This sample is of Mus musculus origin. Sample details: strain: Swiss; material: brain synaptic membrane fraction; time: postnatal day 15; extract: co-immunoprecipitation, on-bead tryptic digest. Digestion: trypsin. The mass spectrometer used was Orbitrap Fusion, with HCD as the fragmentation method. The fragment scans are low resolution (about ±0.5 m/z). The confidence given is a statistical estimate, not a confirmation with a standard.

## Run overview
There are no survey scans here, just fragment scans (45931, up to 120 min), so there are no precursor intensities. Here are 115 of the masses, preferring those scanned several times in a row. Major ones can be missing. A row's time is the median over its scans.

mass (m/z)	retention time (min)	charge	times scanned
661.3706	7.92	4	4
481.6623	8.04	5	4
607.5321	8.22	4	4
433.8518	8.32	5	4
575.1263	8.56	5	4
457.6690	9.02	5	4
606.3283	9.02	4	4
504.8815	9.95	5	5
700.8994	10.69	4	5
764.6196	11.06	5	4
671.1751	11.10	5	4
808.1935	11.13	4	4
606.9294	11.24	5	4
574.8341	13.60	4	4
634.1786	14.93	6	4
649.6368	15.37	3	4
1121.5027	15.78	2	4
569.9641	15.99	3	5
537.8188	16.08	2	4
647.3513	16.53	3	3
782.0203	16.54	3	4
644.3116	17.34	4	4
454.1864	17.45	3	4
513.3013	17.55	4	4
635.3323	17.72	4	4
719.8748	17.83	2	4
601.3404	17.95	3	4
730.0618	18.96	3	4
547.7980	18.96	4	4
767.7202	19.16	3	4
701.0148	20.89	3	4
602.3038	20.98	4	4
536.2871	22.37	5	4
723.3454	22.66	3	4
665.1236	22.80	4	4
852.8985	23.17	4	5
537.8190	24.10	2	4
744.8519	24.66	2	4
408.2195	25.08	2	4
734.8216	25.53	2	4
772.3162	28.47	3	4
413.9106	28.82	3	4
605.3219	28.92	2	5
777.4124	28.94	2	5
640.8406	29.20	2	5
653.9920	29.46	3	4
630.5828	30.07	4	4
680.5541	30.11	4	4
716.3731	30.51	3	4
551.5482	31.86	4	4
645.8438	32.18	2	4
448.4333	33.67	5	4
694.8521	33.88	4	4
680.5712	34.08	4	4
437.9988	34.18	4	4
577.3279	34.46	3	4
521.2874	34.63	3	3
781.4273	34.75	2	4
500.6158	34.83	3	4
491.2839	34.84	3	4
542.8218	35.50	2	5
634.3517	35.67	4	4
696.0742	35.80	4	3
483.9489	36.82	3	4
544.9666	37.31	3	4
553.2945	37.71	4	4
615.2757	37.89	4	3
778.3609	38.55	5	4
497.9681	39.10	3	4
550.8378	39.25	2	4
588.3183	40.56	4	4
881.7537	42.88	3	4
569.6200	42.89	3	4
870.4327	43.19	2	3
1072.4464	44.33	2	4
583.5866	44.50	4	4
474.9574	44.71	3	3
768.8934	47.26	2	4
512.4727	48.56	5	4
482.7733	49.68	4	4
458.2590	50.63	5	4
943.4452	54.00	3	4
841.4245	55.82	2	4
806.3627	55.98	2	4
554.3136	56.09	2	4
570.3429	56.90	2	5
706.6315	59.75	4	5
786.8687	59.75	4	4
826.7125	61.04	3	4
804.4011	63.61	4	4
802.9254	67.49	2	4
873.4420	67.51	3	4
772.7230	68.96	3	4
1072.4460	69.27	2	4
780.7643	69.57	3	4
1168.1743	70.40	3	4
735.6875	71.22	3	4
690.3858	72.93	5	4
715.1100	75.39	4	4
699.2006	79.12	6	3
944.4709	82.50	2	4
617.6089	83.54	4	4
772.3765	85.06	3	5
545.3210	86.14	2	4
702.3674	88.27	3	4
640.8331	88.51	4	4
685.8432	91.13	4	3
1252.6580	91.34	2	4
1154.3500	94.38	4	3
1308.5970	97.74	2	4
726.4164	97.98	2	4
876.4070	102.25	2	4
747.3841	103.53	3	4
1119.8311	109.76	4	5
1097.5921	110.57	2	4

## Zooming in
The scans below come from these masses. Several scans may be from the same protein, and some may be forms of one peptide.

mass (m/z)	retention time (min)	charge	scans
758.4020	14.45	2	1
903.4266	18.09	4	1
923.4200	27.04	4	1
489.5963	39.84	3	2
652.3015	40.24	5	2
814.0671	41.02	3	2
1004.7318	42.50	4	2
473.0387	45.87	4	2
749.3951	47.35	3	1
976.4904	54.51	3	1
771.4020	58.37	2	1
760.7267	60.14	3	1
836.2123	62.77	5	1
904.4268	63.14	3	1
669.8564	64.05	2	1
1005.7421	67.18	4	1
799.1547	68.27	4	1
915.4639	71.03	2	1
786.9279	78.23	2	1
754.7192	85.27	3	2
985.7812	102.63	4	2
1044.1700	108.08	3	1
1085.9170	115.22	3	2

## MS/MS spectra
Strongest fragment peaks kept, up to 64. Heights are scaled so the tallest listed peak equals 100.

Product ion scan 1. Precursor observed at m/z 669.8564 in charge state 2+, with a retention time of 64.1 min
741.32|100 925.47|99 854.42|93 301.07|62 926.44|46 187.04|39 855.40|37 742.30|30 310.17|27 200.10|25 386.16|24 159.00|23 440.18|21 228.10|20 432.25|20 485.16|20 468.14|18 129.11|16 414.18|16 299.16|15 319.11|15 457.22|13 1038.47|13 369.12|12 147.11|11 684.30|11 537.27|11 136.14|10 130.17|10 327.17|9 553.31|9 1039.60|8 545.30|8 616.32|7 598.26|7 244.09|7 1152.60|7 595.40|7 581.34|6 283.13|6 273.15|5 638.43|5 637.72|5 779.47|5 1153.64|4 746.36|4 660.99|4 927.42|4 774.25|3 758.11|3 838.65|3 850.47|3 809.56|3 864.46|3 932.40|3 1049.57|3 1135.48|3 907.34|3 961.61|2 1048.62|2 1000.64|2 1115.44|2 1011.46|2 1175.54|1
Interpretation: GENLAIGFNIYK
Match probability: 99%
Other possibilities: n/a
Source protein: a variant or close relative of Calpain-5 (Capn5, O08688)
Peak annotations: 129.11 -> y1-H2O | 136.14 -> imm(Y) | 147.11 -> y1 | 159.00 -> a2 | 187.04 -> b2 | 273.15 -> a3 | 283.13 -> b3-H2O | 301.07 -> b3 | 310.17 -> y2 | 386.16 -> a4 | 414.18 -> b4 | 457.22 -> a5 | 468.14 -> b5-NH3 | 485.16 -> b5 | 537.27 -> y4 | 581.34 -> b6-NH3 | 598.26 -> b6 | 660.99 -> precursor-H2O++ | 684.30 -> y5 | 741.32 -> y6 | 742.30 -> y6 M+1 | 854.42 -> y7 | 855.40 -> y7 M+1 | 925.47 -> y8 | 926.44 -> y8 M+1 | 1011.46 -> b10-H2O | 1038.47 -> y9 | 1039.60 -> y9 M+1 | 1135.48 -> y10-NH3 | 1152.60 -> y10 | 1153.64 -> y10 M+1 | 1175.54 -> b11-NH3

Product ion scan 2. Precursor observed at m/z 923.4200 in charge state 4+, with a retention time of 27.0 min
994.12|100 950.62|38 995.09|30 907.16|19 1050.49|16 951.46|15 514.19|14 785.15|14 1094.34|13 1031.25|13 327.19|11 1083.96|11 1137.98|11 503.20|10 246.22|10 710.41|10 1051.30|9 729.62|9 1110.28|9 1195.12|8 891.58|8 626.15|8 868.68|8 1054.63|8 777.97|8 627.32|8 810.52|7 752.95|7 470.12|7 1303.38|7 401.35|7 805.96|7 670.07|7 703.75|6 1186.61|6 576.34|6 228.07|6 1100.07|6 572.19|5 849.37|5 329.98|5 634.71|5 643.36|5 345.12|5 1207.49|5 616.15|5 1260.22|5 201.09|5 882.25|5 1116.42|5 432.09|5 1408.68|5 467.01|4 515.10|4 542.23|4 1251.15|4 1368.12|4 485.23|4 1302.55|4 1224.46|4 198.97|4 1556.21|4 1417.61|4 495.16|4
Interpretation: SGTVSAGQGS[Phospho]SSSEDSSISSDETDVEVKSPAKPAQAK
Match probability: 25%
Other possibilities: SGTVSAGQGSS[Phospho]SSEDSSISSDETDVEVKSPAKPAQAK (confidence 20%); SGTVSAGQGSSS[Phospho]SEDSSISSDETDVEVKSPAKPAQAK (confidence 20%); SGTVSAGQGSSSS[Phospho]EDSSISSDETDVEVKSPAKPAQAK (confidence 15%)
Too few site-determining ions to place the modification firmly.
Source protein: Treacle protein (Tcof1, O08784)
Peak annotations for the first candidate: 201.09 -> y2-NH3 | 228.07 -> b3-H2O | 246.22 -> b3 | 327.19 -> b4-H2O | 345.12 -> b4 | 432.09 -> b5 | 485.23 -> b6-H2O | 503.20 -> b6 | 514.19 -> y5 | 515.10 -> y5 M+1 | 542.23 -> b7-H2O | 785.15 -> y15++ | 810.52 -> y8 | 907.16 -> y17++ | 950.62 -> y18++ | 994.12 -> y19++ | 1050.49 -> y20++ | 1094.34 -> y21++ | 1137.98 -> y22++ | 1195.12 -> y23++ | 1302.55 -> b14 | 1303.38 -> y25++ | 1417.61 -> b15

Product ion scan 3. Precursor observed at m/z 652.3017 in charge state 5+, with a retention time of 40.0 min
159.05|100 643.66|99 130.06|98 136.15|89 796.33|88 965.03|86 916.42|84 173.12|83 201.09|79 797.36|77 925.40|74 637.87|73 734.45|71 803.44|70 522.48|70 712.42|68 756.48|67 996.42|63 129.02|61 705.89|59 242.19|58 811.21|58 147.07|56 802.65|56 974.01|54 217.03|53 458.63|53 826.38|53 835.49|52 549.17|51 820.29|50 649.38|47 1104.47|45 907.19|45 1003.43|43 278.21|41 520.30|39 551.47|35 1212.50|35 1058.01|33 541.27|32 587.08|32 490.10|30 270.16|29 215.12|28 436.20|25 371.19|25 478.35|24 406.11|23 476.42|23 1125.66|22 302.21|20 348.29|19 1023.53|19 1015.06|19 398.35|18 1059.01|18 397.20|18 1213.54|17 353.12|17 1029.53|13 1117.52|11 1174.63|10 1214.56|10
Interpretation: ASTPYNHHGSRDSGPPPSTVSEAEFEEIMK
Match probability: 99%
Other possibilities: n/a
Source protein: Cleavage and polyadenylation specificity factor subunit 7 (Cpsf7, Q8BTV2)
Peak annotations: 129.02 -> y1-H2O | 136.15 -> imm(Y) | 147.07 -> y1 | 159.05 -> b2 | 278.21 -> y2 | 520.30 -> y4 or b5 | 522.48 -> b15+++ | 649.38 -> y5 | 705.89 -> b13++ | 734.45 -> b14++ | 796.33 -> y6 | 925.40 -> y7 | 974.01 -> b19++ | 996.42 -> y8 | 1023.53 -> b20++ | 1125.66 -> y9 | 1212.50 -> y10 | 1213.54 -> y10 M+1

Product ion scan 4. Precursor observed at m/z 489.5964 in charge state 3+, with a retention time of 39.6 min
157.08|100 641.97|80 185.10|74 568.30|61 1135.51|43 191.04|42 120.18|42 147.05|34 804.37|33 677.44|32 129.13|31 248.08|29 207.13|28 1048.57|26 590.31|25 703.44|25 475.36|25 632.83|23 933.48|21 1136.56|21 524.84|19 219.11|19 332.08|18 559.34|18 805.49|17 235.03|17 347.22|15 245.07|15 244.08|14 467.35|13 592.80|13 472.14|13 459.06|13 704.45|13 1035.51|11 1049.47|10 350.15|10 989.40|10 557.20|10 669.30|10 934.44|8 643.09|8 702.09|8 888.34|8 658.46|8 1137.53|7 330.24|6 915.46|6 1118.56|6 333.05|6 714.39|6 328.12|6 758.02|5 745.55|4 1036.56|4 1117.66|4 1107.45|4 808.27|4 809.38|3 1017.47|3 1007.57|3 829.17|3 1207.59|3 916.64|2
Interpretation: LAFSDETLDKVTK
Match probability: 99%
Other possibilities: n/a
Source protein: Spondin-1 (Spon1, Q8VCC9)
Peak annotations: 120.18 -> imm(F) | 129.13 -> y1-H2O | 147.05 -> y1 | 157.08 -> a2 | 185.10 -> b2 | 248.08 -> y2 | 330.24 -> y3-NH3 | 332.08 -> b3 or b6++ | 347.22 -> y3 | 350.15 -> y9+++ | 467.35 -> y8++ | 475.36 -> y4 | 524.84 -> y9++ | 559.34 -> y10-H2O++ | 568.30 -> y10++ | 590.31 -> y5 | 632.83 -> y11-H2O++ | 641.97 -> y11++ | 677.44 -> y12++ | 703.44 -> y6 | 704.45 -> y6 M+1 | 804.37 -> y7 | 805.49 -> y7 M+1 | 915.46 -> y8-H2O | 916.64 -> y8-H2O M+1 | 933.48 -> y8 | 934.44 -> y8 M+1 | 1048.57 -> y9 | 1049.47 -> y9 M+1 | 1118.56 -> y10-NH3 | 1135.51 -> y10 | 1136.56 -> y10 M+1

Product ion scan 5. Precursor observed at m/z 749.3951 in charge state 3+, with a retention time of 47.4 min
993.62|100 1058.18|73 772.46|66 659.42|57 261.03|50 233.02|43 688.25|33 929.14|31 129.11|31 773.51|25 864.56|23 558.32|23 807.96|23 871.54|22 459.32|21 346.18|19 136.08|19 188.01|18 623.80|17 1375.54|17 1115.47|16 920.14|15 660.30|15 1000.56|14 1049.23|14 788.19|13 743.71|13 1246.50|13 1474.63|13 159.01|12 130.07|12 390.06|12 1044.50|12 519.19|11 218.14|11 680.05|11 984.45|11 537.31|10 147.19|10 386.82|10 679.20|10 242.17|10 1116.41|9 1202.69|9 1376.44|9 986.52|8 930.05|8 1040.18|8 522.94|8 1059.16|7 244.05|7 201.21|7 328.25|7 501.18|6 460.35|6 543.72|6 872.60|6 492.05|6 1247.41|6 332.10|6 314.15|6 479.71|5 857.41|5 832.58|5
Interpretation: MEEEIRQQSDEVLTVIKAK
Match probability: 99%
Other possibilities: n/a
Source protein: Spondin-1 (Spon1, Q8VCC9)
Peak annotations: 129.11 -> y1-H2O | 147.19 -> y1 | 201.21 -> y2-NH3 | 218.14 -> y2 | 233.02 -> a2 | 244.05 -> b2-NH3 | 261.03 -> b2 | 346.18 -> y3 | 386.82 -> y7++ | 390.06 -> b3 | 459.32 -> y4 | 460.35 -> y4 M+1 | 519.19 -> b4 | 522.94 -> b8++ | 558.32 -> y5 | 623.80 -> b10++ | 659.42 -> y6 | 660.30 -> y6 M+1 | 679.20 -> b11-H2O++ | 688.25 -> b11++ | 743.71 -> precursor-H2O+++ | 772.46 -> y7 | 773.51 -> y7 M+1 | 788.19 -> b6 | 807.96 -> y14++ | 864.56 -> y15++ | 871.54 -> y8 | 872.60 -> y8 M+1 | 920.14 -> y16-H2O++ | 929.14 -> y16++ | 984.45 -> y17-H2O++ | 993.62 -> y17++ | 1000.56 -> y9 | 1044.50 -> b8 | 1049.23 -> y18-H2O++ | 1058.18 -> y18++ | 1115.47 -> y10 | 1116.41 -> y10 M+1 | 1202.69 -> y11 | 1246.50 -> b10 | 1247.41 -> b10 M+1 | 1375.54 -> b11 | 1376.44 -> b11 M+1 | 1474.63 -> b12

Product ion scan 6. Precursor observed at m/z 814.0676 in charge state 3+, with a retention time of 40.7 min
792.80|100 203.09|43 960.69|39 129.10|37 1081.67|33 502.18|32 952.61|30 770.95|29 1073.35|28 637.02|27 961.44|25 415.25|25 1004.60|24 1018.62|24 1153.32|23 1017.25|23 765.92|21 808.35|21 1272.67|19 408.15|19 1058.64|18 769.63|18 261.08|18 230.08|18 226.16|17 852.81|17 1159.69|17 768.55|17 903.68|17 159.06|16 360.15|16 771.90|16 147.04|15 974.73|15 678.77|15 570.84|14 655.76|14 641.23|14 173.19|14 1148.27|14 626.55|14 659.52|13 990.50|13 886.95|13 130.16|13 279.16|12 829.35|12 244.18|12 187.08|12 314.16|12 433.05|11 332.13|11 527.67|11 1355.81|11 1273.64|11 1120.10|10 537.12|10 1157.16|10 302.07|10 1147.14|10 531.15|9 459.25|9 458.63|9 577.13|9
Interpretation: MM[Oxidation]EIM[Oxidation]TREVQTNDLKEVVNK
Match probability: 60%
Other possibilities: M[Oxidation]MEIM[Oxidation]TREVQTNDLKEVVNK (confidence 40%)
Too few site-determining ions to place the modification firmly.
Source protein: Small ribosomal subunit protein eS1 (Rps3a, P97351)
Peak annotations for the first candidate: 129.10 -> y1-H2O | 147.04 -> y1 | 244.18 -> y2-NH3 | 261.08 -> y2 or b2-H2O | 279.16 -> b2 | 360.15 -> y3 | 408.15 -> b3 | 415.25 -> y7++ | 459.25 -> y4 | 527.67 -> b8++ | 641.23 -> b10++ | 808.35 -> precursor-H2O+++ | 829.35 -> y7 | 886.95 -> y15++ | 960.69 -> y16++ | 1017.25 -> y17++ | 1058.64 -> y9 | 1081.67 -> y18++ | 1159.69 -> y10

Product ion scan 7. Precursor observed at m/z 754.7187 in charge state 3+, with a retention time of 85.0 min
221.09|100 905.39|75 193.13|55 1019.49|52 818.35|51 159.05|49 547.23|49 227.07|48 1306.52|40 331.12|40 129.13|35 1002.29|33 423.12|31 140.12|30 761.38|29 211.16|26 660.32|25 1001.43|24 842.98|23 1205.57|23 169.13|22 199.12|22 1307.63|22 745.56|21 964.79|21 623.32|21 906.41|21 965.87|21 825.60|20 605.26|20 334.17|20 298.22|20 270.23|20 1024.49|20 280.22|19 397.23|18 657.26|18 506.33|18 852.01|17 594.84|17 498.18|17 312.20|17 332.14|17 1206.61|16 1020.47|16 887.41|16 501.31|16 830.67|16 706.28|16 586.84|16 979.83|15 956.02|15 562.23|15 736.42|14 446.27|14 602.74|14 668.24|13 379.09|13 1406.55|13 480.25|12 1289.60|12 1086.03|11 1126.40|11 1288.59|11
Interpretation: GYLPEPVTVTWNSGTLTN[Deamidated]GVR
Match probability: 90%
Other possibilities: n/a
Peak annotations: 159.05 -> imm(W) | 193.13 -> a2 | 221.09 -> b2 | 331.12 -> y3 | 334.17 -> b3 | 446.27 -> y4 | 547.23 -> y5 | 657.26 -> b6 | 660.32 -> y6 | 761.38 -> y7 | 818.35 -> y8 | 842.98 -> y16-H2O++ | 852.01 -> y16++ | 887.41 -> y9-H2O | 905.39 -> y9 | 906.41 -> y9 M+1 | 956.02 -> y18-H2O++ | 1001.43 -> y10-H2O | 1019.49 -> y10 | 1020.47 -> y10 M+1 | 1205.57 -> y11 | 1206.61 -> y11 M+1 | 1288.59 -> y12-H2O | 1289.60 -> y12-NH3 | 1306.52 -> y12 | 1307.63 -> y12 M+1

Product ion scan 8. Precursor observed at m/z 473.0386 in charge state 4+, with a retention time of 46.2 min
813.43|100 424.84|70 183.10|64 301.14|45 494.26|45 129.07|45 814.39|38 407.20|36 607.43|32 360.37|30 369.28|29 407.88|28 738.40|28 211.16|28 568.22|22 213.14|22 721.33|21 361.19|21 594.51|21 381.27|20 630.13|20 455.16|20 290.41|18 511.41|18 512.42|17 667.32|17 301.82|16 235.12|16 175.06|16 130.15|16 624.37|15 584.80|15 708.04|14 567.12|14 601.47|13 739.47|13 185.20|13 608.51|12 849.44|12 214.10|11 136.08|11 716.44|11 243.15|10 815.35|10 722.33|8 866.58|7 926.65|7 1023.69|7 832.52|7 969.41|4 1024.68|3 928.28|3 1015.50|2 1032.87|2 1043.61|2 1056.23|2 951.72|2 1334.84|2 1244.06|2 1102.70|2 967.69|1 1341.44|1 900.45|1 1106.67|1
Interpretation: QLRLINQPLPDLKNVK
Match probability: 99%
Other possibilities: n/a
Source protein: Microtubule-associated protein 2 (Map2, P20357)
Peak annotations: 129.07 -> y1-H2O | 301.14 -> y5++ | 360.37 -> y3 | 381.27 -> b3-NH3 | 407.20 -> y7++ | 494.26 -> b4-NH3 | 511.41 -> b4 | 601.47 -> y5 | 607.43 -> b5-NH3 | 608.51 -> b5-NH3 M+1 | 624.37 -> b5 | 716.44 -> y6 | 721.33 -> b6-NH3 | 722.33 -> b6-NH3 M+1 | 738.40 -> b6 | 739.47 -> b6 M+1 | 813.43 -> y7 | 814.39 -> y7 M+1 | 849.44 -> b7-NH3 | 866.58 -> b7 | 926.65 -> y8 | 1023.69 -> y9 | 1024.68 -> y9 M+1

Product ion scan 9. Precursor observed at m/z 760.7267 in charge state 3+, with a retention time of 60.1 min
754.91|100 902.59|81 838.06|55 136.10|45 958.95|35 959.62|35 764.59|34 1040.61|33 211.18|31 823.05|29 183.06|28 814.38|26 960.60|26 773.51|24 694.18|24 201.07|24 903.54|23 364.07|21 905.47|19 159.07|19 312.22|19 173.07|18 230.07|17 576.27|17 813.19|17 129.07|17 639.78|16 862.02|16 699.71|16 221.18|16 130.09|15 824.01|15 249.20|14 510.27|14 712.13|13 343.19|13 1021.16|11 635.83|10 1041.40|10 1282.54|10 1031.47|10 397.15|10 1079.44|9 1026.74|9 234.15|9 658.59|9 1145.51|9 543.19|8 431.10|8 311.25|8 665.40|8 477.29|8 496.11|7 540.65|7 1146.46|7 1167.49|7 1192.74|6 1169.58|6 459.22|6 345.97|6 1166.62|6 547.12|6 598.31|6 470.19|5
Interpretation: EAYLEFEKSRYGTYAALLR
Match probability: 90%
Other possibilities: n/a
Source protein: PH and SEC7 domain-containing protein 1 (Psd, Q5DTT2)
Peak annotations: 136.10 -> imm(Y) | 173.07 -> a2 | 183.06 -> b2-H2O | 201.07 -> b2 | 364.07 -> b3 | 459.22 -> b4-H2O | 477.29 -> b4 | 510.27 -> y13+++ | 543.19 -> y5 | 635.83 -> y11++ | 639.78 -> y16+++ | 694.18 -> y17+++ | 699.71 -> y12++ or b11-H2O++ | 754.91 -> precursor-H2O+++ | 764.59 -> y13++ | 838.06 -> y14++ | 902.59 -> y15++ | 958.95 -> y16++ | 1040.61 -> y17++ | 1079.44 -> b9-H2O | 1166.62 -> y10-NH3

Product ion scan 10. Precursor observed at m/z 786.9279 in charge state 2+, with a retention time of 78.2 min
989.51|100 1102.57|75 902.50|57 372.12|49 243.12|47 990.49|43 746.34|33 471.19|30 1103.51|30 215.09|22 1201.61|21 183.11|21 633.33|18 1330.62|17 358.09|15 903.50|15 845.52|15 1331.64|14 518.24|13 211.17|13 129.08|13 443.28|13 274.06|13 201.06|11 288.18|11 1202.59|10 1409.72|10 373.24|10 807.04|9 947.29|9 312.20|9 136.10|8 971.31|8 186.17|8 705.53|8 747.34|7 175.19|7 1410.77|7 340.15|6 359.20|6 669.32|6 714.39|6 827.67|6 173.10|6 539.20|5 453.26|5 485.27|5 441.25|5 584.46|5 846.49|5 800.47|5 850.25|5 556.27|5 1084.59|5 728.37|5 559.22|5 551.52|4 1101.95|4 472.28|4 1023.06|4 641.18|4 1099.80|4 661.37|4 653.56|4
Interpretation: IEEVLSGVLDTELR
Match probability: 99%
Other possibilities: n/a
Source protein: Protein SON (Son, Q9QX47)
Peak annotations: 175.19 -> y1 | 215.09 -> a2 | 243.12 -> b2 | 288.18 -> y2 | 372.12 -> b3 | 373.24 -> b3 M+1 | 453.26 -> b4-H2O | 471.19 -> b4 | 472.28 -> b4 M+1 | 518.24 -> y4 | 556.27 -> a5 | 584.46 -> b5 | 633.33 -> y5 | 746.34 -> y6 | 747.34 -> y6 M+1 | 845.52 -> y7 | 846.49 -> y7 M+1 | 902.50 -> y8 | 903.50 -> y8 M+1 | 989.51 -> y9 | 990.49 -> y9 M+1 | 1084.59 -> y10-H2O | 1102.57 -> y10 | 1103.51 -> y10 M+1 | 1201.61 -> y11 | 1202.59 -> y11 M+1 | 1330.62 -> y12 | 1331.64 -> y12 M+1

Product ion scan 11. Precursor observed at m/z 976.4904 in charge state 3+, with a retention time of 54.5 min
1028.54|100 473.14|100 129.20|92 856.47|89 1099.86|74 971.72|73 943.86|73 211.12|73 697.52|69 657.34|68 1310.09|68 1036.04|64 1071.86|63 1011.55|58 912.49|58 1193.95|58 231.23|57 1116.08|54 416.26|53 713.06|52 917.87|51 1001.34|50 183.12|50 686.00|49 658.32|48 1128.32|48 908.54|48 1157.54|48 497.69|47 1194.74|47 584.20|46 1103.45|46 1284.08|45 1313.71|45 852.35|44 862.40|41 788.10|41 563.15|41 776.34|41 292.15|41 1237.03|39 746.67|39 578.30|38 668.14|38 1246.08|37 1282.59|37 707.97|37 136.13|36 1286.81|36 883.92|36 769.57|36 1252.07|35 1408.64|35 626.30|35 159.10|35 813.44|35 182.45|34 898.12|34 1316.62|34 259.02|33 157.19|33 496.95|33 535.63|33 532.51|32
Interpretation: KSAEPLANTVLASETEEEGN[Deamidated]AQALGPTAK
Match probability: 85%
Other possibilities: KSAEPLANTVLASETEEEGNAQ[Deamidated]ALGPTAK (confidence 10%)
Too few site-determining ions to place the modification firmly.
Source protein: Treacle protein (Tcof1, O08784)
Peak annotations for the first candidate: 416.26 -> y4 or b4 | 473.14 -> y5 | 626.30 -> b6 | 657.34 -> y7 | 697.52 -> b7 or b14-H2O++ | 856.47 -> y9 | 912.49 -> b9 | 1011.55 -> b10 | 1028.54 -> y11 | 1116.08 -> y22++ | 1157.54 -> y12

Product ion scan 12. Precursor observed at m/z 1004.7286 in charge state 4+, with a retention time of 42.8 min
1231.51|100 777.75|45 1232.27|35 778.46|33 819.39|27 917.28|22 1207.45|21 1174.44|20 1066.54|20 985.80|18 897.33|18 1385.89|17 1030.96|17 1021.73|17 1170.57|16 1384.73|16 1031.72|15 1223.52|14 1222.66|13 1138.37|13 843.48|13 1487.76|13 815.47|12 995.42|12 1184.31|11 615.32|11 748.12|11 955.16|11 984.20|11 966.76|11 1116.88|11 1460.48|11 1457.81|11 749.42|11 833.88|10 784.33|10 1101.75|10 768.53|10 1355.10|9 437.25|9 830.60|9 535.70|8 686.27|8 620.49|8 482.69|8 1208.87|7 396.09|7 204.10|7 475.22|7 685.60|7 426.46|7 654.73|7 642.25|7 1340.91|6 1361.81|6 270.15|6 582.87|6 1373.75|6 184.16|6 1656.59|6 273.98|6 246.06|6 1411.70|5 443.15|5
Interpretation: FREIQQELSSGRSEGQLN[Deamidated]GETNPPIEGNQAGDTAASAR
Match probability: 55%
Other possibilities: FREIQQELSSGRSEGQ[Deamidated]LNGETNPPIEGNQAGDTAASAR (confidence 10%); FREIQ[Deamidated]QELSSGRSEGQLNGETNPPIEGNQAGDTAASAR (confidence 10%); FREIQQ[Deamidated]ELSSGRSEGQLNGETNPPIEGNQAGDTAASAR (confidence 5%)
Too few site-determining ions to place the modification firmly.
Source protein: Protein SON (Son, Q9QX47), if the peptide is right
Peak annotations for the first candidate: 246.06 -> y2 | 273.98 -> b4++ | 475.22 -> y5 | 748.12 -> y8 | 777.75 -> y16++ or b21-H2O+++ | 784.33 -> b6-H2O | 819.39 -> y9 | 917.28 -> b16++ | 1030.96 -> b18++ | 1174.44 -> b21++ | 1222.66 -> b22-H2O++ or b35-H2O+++ | 1231.51 -> b22++ | 1457.81 -> y15

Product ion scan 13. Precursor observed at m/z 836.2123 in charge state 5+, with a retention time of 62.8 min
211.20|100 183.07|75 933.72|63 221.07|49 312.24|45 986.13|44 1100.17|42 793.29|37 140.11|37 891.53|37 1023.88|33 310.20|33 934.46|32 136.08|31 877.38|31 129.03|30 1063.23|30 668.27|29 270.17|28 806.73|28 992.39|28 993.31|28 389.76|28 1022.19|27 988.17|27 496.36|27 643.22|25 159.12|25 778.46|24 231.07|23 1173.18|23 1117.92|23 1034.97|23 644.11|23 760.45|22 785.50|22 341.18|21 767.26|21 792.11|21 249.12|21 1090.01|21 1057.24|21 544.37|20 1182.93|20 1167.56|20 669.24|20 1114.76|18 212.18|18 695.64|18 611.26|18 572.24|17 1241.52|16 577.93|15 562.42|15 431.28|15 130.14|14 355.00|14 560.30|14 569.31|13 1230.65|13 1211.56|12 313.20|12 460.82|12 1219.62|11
Interpretation: no peptide assigned

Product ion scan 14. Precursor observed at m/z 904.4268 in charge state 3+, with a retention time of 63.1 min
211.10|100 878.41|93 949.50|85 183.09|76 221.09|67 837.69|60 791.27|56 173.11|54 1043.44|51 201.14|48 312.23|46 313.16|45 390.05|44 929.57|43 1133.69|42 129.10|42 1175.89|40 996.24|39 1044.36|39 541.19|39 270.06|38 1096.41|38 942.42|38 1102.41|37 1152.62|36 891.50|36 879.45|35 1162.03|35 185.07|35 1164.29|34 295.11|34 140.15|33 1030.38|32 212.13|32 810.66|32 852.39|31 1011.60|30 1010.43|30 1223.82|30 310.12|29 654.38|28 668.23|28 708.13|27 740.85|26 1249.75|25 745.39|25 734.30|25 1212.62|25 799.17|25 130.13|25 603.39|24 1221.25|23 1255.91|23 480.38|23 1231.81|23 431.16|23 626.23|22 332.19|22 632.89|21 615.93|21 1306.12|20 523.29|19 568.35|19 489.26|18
Interpretation: AEPSQLDIKVSDFGQM[Oxidation]ASGMNVDAGK
Match probability: 98%
Other possibilities: n/a
Source protein: Microtubule-associated protein 2 (Map2, P20357)
Peak annotations: 129.10 -> y1-H2O | 173.11 -> a2 | 183.09 -> b2-H2O | 201.14 -> b2 | 270.06 -> a3 | 390.05 -> y4 | 489.26 -> y5 | 541.19 -> b10++ | 603.39 -> y6 | 626.23 -> b6 | 734.30 -> y7 | 791.27 -> y8 | 878.41 -> y9 | 879.45 -> y9 M+1 | 929.57 -> y18++ | 949.50 -> y10 | 1043.44 -> y20++ | 1096.41 -> y11 | 1162.03 -> b22++ | 1164.29 -> y22++ | 1255.91 -> y24++

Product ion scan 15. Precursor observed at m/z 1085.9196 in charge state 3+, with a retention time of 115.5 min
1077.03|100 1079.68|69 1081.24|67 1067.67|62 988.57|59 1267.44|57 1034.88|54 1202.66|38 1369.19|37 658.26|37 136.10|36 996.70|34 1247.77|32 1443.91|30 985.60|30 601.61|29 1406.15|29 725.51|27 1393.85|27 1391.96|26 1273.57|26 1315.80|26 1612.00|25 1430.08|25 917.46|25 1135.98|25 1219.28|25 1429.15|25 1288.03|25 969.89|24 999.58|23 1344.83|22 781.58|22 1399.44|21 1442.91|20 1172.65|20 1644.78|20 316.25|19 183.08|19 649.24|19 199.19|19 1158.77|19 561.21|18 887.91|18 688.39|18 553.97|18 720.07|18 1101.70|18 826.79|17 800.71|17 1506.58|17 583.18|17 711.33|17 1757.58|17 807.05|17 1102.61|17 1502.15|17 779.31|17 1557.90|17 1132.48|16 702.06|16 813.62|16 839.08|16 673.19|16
Interpretation: RLSNVSSSGSINLLESPQLATLAEDVTAALAK
Match probability: 90%
Other possibilities: n/a
Source protein: Microtubule-associated protein 2 (Map2, P20357)
Peak annotations: 658.26 -> b13++ | 779.31 -> b15++ | 917.46 -> y9 | 988.57 -> y10 | 1101.70 -> y11 | 1202.66 -> y12 or b12 | 1247.77 -> y25-H2O++ | 1273.57 -> y13 | 1315.80 -> b13 | 1557.90 -> b15 | 1612.00 -> y16 | 1644.78 -> b16

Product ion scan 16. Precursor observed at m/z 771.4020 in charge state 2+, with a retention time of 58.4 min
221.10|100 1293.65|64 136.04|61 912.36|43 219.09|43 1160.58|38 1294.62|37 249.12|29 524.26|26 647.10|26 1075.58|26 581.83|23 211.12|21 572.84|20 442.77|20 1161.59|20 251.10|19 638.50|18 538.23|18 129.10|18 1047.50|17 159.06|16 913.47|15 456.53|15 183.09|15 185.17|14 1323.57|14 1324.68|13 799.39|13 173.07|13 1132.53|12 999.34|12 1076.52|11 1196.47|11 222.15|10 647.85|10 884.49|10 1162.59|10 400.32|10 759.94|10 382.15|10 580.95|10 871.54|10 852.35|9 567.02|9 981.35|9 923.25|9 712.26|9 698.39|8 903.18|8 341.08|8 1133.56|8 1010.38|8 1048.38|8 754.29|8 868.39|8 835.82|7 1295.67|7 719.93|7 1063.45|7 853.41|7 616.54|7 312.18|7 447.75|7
Interpretation: TFPSVRQSSGLYSL
Match probability: 99%
Other possibilities: n/a
Peak annotations: 136.04 -> imm(Y) | 219.09 -> y2 | 221.10 -> a2 | 249.12 -> b2 | 382.15 -> y3 | 524.26 -> b10++ | 580.95 -> b11++ | 638.50 -> y12-H2O++ | 799.39 -> b7-NH3 | 1010.38 -> y9 | 1047.50 -> b10 | 1048.38 -> b10 M+1 | 1160.58 -> b11 | 1161.59 -> b11 M+1 | 1196.47 -> y11 | 1293.65 -> y12 | 1294.62 -> y12 M+1 | 1323.57 -> b12 | 1324.68 -> b12 M+1

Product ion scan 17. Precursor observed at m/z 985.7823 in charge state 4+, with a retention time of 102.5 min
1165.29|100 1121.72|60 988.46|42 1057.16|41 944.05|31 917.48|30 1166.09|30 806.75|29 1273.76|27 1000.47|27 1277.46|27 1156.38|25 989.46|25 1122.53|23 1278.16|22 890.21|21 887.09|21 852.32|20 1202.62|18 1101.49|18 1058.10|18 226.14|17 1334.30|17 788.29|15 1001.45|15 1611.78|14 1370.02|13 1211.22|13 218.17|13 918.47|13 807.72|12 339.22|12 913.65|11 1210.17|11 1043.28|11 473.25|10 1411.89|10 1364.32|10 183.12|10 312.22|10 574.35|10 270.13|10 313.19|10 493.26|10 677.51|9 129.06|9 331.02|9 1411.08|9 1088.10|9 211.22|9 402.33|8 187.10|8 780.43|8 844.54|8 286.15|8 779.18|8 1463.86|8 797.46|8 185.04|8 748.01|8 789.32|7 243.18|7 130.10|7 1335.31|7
Relative to scan 15, the neutral mass is about 684.36 Da heavier. Recurring here: that scan's y9, y10, y11, y13 and y16. Moved by the same mass, divided by the ion's charge: that scan's b13++ to 1000.47 (b20++ here), b15++ to 1121.72 (b22++ here).
Interpretation: SSVASPRRLSNVSSSGSINLLESPQLATLAEDVTAALAK
Match probability: 90%
Other possibilities: n/a
Source protein: Microtubule-associated protein 2 (Map2, P20357)
Peak annotations: 129.06 -> y1-H2O | 218.17 -> y2 | 331.02 -> y3 | 402.33 -> y4 | 473.25 -> y5 | 574.35 -> y6 | 748.01 -> b22+++ | 788.29 -> y8 | 789.32 -> y8 M+1 | 797.46 -> y16-H2O++ | 806.75 -> y16++ | 852.32 -> b25+++ | 887.09 -> b18++ | 913.65 -> b27+++ | 917.48 -> y9 | 918.47 -> y9 M+1 | 944.05 -> b19++ | 988.46 -> y10 | 989.46 -> y10 M+1 | 1000.47 -> b20++ | 1057.16 -> b21++ | 1101.49 -> y11 | 1121.72 -> b22++ | 1165.29 -> b23++ | 1202.62 -> y12 | 1273.76 -> y13 | 1277.46 -> b25++ | 1334.30 -> b26++ | 1370.02 -> b27++ | 1611.78 -> y16

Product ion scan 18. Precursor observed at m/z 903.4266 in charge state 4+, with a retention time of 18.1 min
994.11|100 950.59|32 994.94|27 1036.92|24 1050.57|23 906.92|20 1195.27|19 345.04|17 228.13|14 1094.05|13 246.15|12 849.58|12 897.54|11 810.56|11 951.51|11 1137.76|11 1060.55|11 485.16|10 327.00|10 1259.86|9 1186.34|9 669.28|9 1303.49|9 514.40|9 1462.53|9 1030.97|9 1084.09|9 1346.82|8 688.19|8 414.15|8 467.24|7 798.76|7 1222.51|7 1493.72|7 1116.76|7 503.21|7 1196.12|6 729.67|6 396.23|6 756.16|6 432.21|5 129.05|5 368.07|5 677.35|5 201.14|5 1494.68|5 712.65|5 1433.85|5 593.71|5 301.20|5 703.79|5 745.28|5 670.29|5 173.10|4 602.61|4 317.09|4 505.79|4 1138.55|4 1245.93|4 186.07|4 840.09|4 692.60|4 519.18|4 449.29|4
Interpretation: SGTVSAGQGSSSSEDSSISSDETDVEVKSPAKPAQAK
Match probability: 99%
Other possibilities: n/a
Source protein: Treacle protein (Tcof1, O08784)
Peak annotations: 129.05 -> y1-H2O | 201.14 -> y2-NH3 | 228.13 -> b3-H2O | 246.15 -> b3 | 414.15 -> b5-H2O | 432.21 -> b5 | 449.29 -> y9++ | 503.21 -> b6 | 514.40 -> y5 | 669.28 -> b15++ | 745.28 -> b9 | 810.56 -> y8 | 849.58 -> y16++ | 897.54 -> y9 | 906.92 -> y17++ | 950.59 -> y18++ | 994.11 -> y19++ | 1036.92 -> y31+++ | 1050.57 -> y20++ | 1060.55 -> y32+++ | 1094.05 -> y21++ | 1137.76 -> y22++ | 1186.34 -> y23-H2O++ | 1195.27 -> y23++ | 1222.51 -> b14 | 1259.86 -> y24++ | 1303.49 -> y25++ | 1346.82 -> y26++ | 1433.85 -> y28++ | 1462.53 -> y29++ | 1493.72 -> b17-H2O

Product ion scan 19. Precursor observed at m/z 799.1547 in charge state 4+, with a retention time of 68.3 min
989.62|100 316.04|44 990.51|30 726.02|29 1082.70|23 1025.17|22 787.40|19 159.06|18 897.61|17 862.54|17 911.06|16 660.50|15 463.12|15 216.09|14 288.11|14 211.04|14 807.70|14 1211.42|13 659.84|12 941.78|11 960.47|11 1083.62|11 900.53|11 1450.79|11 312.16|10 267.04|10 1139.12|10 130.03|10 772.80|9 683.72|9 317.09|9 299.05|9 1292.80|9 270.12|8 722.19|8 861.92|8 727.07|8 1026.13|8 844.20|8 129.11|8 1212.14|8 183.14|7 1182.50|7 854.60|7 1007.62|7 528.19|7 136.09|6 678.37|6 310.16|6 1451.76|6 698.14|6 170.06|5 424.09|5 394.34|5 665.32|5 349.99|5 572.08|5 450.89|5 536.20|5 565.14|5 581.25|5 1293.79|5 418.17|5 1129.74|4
Interpretation: WEFFYGSLDAPSSGAKPPEQVLPSRGVGSK
Match probability: 90%
Other possibilities: n/a
Source protein: PH and SEC7 domain-containing protein 1 (Psd, Q5DTT2)
Peak annotations: 129.11 -> y1-H2O | 130.03 -> y1-NH3 | 136.09 -> imm(Y) | 159.06 -> imm(W) | 216.09 -> y2-H2O | 288.11 -> a2 | 316.04 -> b2 | 394.34 -> y8++ | 450.89 -> y9++ | 463.12 -> b3 | 683.72 -> y21+++ | 722.19 -> y22+++ | 726.02 -> y14++ | 772.80 -> b14++ | 787.40 -> y8 | 897.61 -> y18++ | 900.53 -> y9 | 960.47 -> b18-H2O++ or y28+++ | 989.62 -> y20++ | 1025.17 -> y21++ or b19-H2O++ | 1082.70 -> y22++ | 1182.50 -> y24++ | 1211.42 -> y25++ | 1292.80 -> y26++ | 1450.79 -> y14 | 1451.76 -> y14 M+1

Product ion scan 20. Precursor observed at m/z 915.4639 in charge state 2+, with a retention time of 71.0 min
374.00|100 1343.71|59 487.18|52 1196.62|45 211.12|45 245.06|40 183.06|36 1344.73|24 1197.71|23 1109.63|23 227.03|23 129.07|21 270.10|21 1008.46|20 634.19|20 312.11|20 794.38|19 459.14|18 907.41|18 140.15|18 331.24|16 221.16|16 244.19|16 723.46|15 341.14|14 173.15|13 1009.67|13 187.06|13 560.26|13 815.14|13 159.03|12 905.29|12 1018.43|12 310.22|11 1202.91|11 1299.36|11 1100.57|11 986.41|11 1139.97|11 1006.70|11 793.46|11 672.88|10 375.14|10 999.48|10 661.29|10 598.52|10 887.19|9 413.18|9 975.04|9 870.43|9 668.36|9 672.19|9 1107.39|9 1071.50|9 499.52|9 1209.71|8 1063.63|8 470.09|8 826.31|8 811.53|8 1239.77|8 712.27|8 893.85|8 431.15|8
Interpretation: [Acetyl]-SDEIFSTTLAYTKSPK
Match probability: 99%
Other possibilities: n/a
Source protein: Microtubule-associated protein 9 (Map9, Q3TRR0)
Peak annotations: 129.07 -> y1-H2O | 227.03 -> b2-H2O | 244.19 -> y2 | 245.06 -> b2 | 331.24 -> y3 | 374.00 -> b3 | 375.14 -> b3 M+1 | 459.14 -> a4 or y4 | 487.18 -> b4 | 560.26 -> y5 | 634.19 -> b5 | 723.46 -> y6 | 793.46 -> y14++ | 794.38 -> y7 | 905.29 -> b8-H2O | 907.41 -> y8 | 1008.46 -> y9 | 1018.43 -> b9-H2O | 1107.39 -> b10 | 1109.63 -> y10 | 1196.62 -> y11 | 1197.71 -> y11 M+1 | 1343.71 -> y12 | 1344.73 -> y12 M+1

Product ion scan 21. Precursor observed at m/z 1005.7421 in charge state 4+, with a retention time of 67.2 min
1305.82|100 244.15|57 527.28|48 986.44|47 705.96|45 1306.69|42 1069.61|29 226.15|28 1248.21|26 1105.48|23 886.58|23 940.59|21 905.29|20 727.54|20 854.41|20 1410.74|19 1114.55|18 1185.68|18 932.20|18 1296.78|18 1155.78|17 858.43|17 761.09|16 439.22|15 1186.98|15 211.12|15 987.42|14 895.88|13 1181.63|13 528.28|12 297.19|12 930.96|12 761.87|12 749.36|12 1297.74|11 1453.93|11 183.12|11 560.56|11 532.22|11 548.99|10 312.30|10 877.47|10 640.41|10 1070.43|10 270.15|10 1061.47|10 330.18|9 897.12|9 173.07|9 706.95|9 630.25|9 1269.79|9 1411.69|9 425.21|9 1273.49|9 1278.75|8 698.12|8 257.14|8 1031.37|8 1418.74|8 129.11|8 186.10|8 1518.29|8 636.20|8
Interpretation: AATRHVIQIESAEDWTAEEATNADPQAQGAMSLPSVPK
Match probability: 99%
Other possibilities: n/a
Source protein: C2 calcium-dependent domain-containing protein 4C (C2cd4c, Q5HZI2)
Peak annotations: 129.11 -> y1-H2O | 226.15 -> b3-H2O or y2-H2O | 244.15 -> y2 or b3 | 439.22 -> b8++ | 527.28 -> y5 | 528.28 -> y5 M+1 | 560.56 -> b10++ | 636.20 -> b6 | 640.41 -> y6 | 705.96 -> y14++ | 727.54 -> y7 | 749.36 -> b7 | 854.41 -> b15++ | 858.43 -> y8 | 877.47 -> b8 | 940.59 -> b17++ | 986.44 -> y10 | 987.42 -> y10 M+1 | 1031.37 -> b29+++ | 1069.61 -> b19++ | 1105.48 -> b20++ | 1114.55 -> y11 | 1155.78 -> b21++ | 1185.68 -> y12 | 1248.21 -> b23++ | 1305.82 -> b24++ | 1410.74 -> y14 | 1411.69 -> y14 M+1 | 1453.93 -> b27++

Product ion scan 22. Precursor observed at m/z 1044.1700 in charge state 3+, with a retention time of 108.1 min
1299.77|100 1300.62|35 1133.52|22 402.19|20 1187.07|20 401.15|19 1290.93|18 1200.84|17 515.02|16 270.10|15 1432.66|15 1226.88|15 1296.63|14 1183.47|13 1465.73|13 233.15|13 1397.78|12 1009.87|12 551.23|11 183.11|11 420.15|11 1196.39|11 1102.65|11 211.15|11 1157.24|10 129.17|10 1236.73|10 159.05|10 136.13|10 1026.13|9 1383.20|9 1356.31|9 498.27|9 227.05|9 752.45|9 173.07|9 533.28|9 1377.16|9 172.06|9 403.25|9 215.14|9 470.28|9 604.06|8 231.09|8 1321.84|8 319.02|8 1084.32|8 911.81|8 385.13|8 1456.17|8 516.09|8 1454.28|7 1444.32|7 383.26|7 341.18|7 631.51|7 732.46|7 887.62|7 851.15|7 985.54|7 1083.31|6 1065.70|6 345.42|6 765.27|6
Interpretation: not identified

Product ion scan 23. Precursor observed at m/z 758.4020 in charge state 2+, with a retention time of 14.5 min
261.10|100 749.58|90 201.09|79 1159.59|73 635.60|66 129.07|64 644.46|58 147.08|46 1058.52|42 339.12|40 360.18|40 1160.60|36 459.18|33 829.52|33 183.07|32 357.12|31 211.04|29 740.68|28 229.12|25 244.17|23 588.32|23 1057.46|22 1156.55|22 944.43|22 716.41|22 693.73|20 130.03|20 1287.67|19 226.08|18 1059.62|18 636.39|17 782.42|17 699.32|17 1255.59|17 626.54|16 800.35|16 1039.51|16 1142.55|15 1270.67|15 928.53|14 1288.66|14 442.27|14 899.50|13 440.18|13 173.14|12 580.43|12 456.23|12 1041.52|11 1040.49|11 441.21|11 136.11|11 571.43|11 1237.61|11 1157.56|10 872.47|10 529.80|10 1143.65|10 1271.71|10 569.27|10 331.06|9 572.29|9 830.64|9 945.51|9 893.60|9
Interpretation: EVQTNDLKEVVNK
Match probability: 99%
Other possibilities: n/a
Source protein: Small ribosomal subunit protein eS1 (Rps3a, P97351)
Peak annotations: 129.07 -> y1-H2O | 147.08 -> y1 | 201.09 -> a2 | 211.04 -> b2-H2O | 229.12 -> b2 | 244.17 -> y2-NH3 | 261.10 -> y2 | 339.12 -> b3-H2O | 357.12 -> b3 | 360.18 -> y3 | 440.18 -> b4-H2O | 442.27 -> y4-NH3 | 459.18 -> y4 | 529.80 -> y9++ | 580.43 -> y10++ | 588.32 -> y5 | 644.46 -> y11++ | 699.32 -> y6-NH3 | 716.41 -> y6 | 749.58 -> precursor-H2O++ | 782.42 -> b7-H2O | 800.35 -> b7 | 829.52 -> y7 | 830.64 -> y7 M+1 | 928.53 -> b8 | 944.43 -> y8 | 945.51 -> y8 M+1 | 1039.51 -> b9-H2O | 1041.52 -> y9-NH3 | 1057.46 -> b9 | 1058.52 -> y9 | 1059.62 -> y9 M+1 | 1142.55 -> y10-NH3 | 1143.65 -> y10-NH3 M+1 | 1156.55 -> b10 | 1157.56 -> b10 M+1 | 1159.59 -> y10 | 1160.60 -> y10 M+1 | 1237.61 -> b11-H2O | 1255.59 -> b11 | 1270.67 -> y11-NH3 | 1271.71 -> y11-NH3 M+1 | 1287.67 -> y11 | 1288.66 -> y11 M+1

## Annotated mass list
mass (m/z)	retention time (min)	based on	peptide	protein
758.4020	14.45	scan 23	EVQTNDLKEVVNK	Rps3a
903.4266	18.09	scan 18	SGTVSAGQGSSSSEDSSISSDETDVEVKSPAKPAQAK	Tcof1
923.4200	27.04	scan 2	SGTVSAGQGS[Phospho]SSSEDSSISSDETDVEVKSPAKPAQAK (site uncertain)	Tcof1
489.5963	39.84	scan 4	LAFSDETLDKVTK	Spon1
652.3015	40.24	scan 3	ASTPYNHHGSRDSGPPPSTVSEAEFEEIMK	Cpsf7
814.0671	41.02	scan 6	MM[Oxidation]EIM[Oxidation]TREVQTNDLKEVVNK (site uncertain)	Rps3a
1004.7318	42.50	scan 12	FREIQQELSSGRSEGQLN[Deamidated]GETNPPIEGNQAGDTAASAR (uncertain)	Son, if the peptide is right
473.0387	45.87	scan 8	QLRLINQPLPDLKNVK	Map2
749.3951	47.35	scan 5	MEEEIRQQSDEVLTVIKAK	Spon1
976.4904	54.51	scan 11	KSAEPLANTVLASETEEEGN[Deamidated]AQALGPTAK (site uncertain)	Tcof1
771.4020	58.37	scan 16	TFPSVRQSSGLYSL	-
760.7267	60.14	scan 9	EAYLEFEKSRYGTYAALLR	Psd
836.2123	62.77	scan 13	unlabelled	-
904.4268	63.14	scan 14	AEPSQLDIKVSDFGQM[Oxidation]ASGMNVDAGK	Map2
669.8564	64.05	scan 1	GENLAIGFNIYK	a variant or close relative of Capn5
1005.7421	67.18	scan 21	AATRHVIQIESAEDWTAEEATNADPQAQGAMSLPSVPK	C2cd4c
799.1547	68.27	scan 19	WEFFYGSLDAPSSGAKPPEQVLPSRGVGSK	Psd
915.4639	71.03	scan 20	[Acetyl]-SDEIFSTTLAYTKSPK	Map9
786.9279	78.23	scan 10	IEEVLSGVLDTELR	Son
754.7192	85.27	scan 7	GYLPEPVTVTWNSGTLTN[Deamidated]GVR	-
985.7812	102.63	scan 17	SSVASPRRLSNVSSSGSINLLESPQLATLAEDVTAALAK	Map2
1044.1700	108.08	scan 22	unlabelled	-
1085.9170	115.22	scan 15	RLSNVSSSGSINLLESPQLATLAEDVTAALAK	Map2

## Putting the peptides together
- Scans 2, 11 and 18: 2 peptides of Treacle protein (Tcof1, O08784). These scans cover residues 157-222 of its 1320 residues.
- Scans 4 and 5: 2 peptides of Spondin-1 (Spon1, Q8VCC9). These scans cover residues 27-39 and 268-286 of its 807 residues.
- Scans 6 and 23: 2 peptides of Small ribosomal subunit protein eS1 (Rps3a, P97351). These scans cover residues 168-187 of its 264 residues.
- Scans 8, 14, 15 and 17: 4 peptides of Microtubule-associated protein 2 (Map2, P20357). These scans cover residues 1047-1072, 1660-1675 and 1787-1825 of its 1828 residues.
- Scans 9 and 19: 2 peptides of PH and SEC7 domain-containing protein 1 (Psd, Q5DTT2). These scans cover residues 240-269 and 942-960 of its 1024 residues.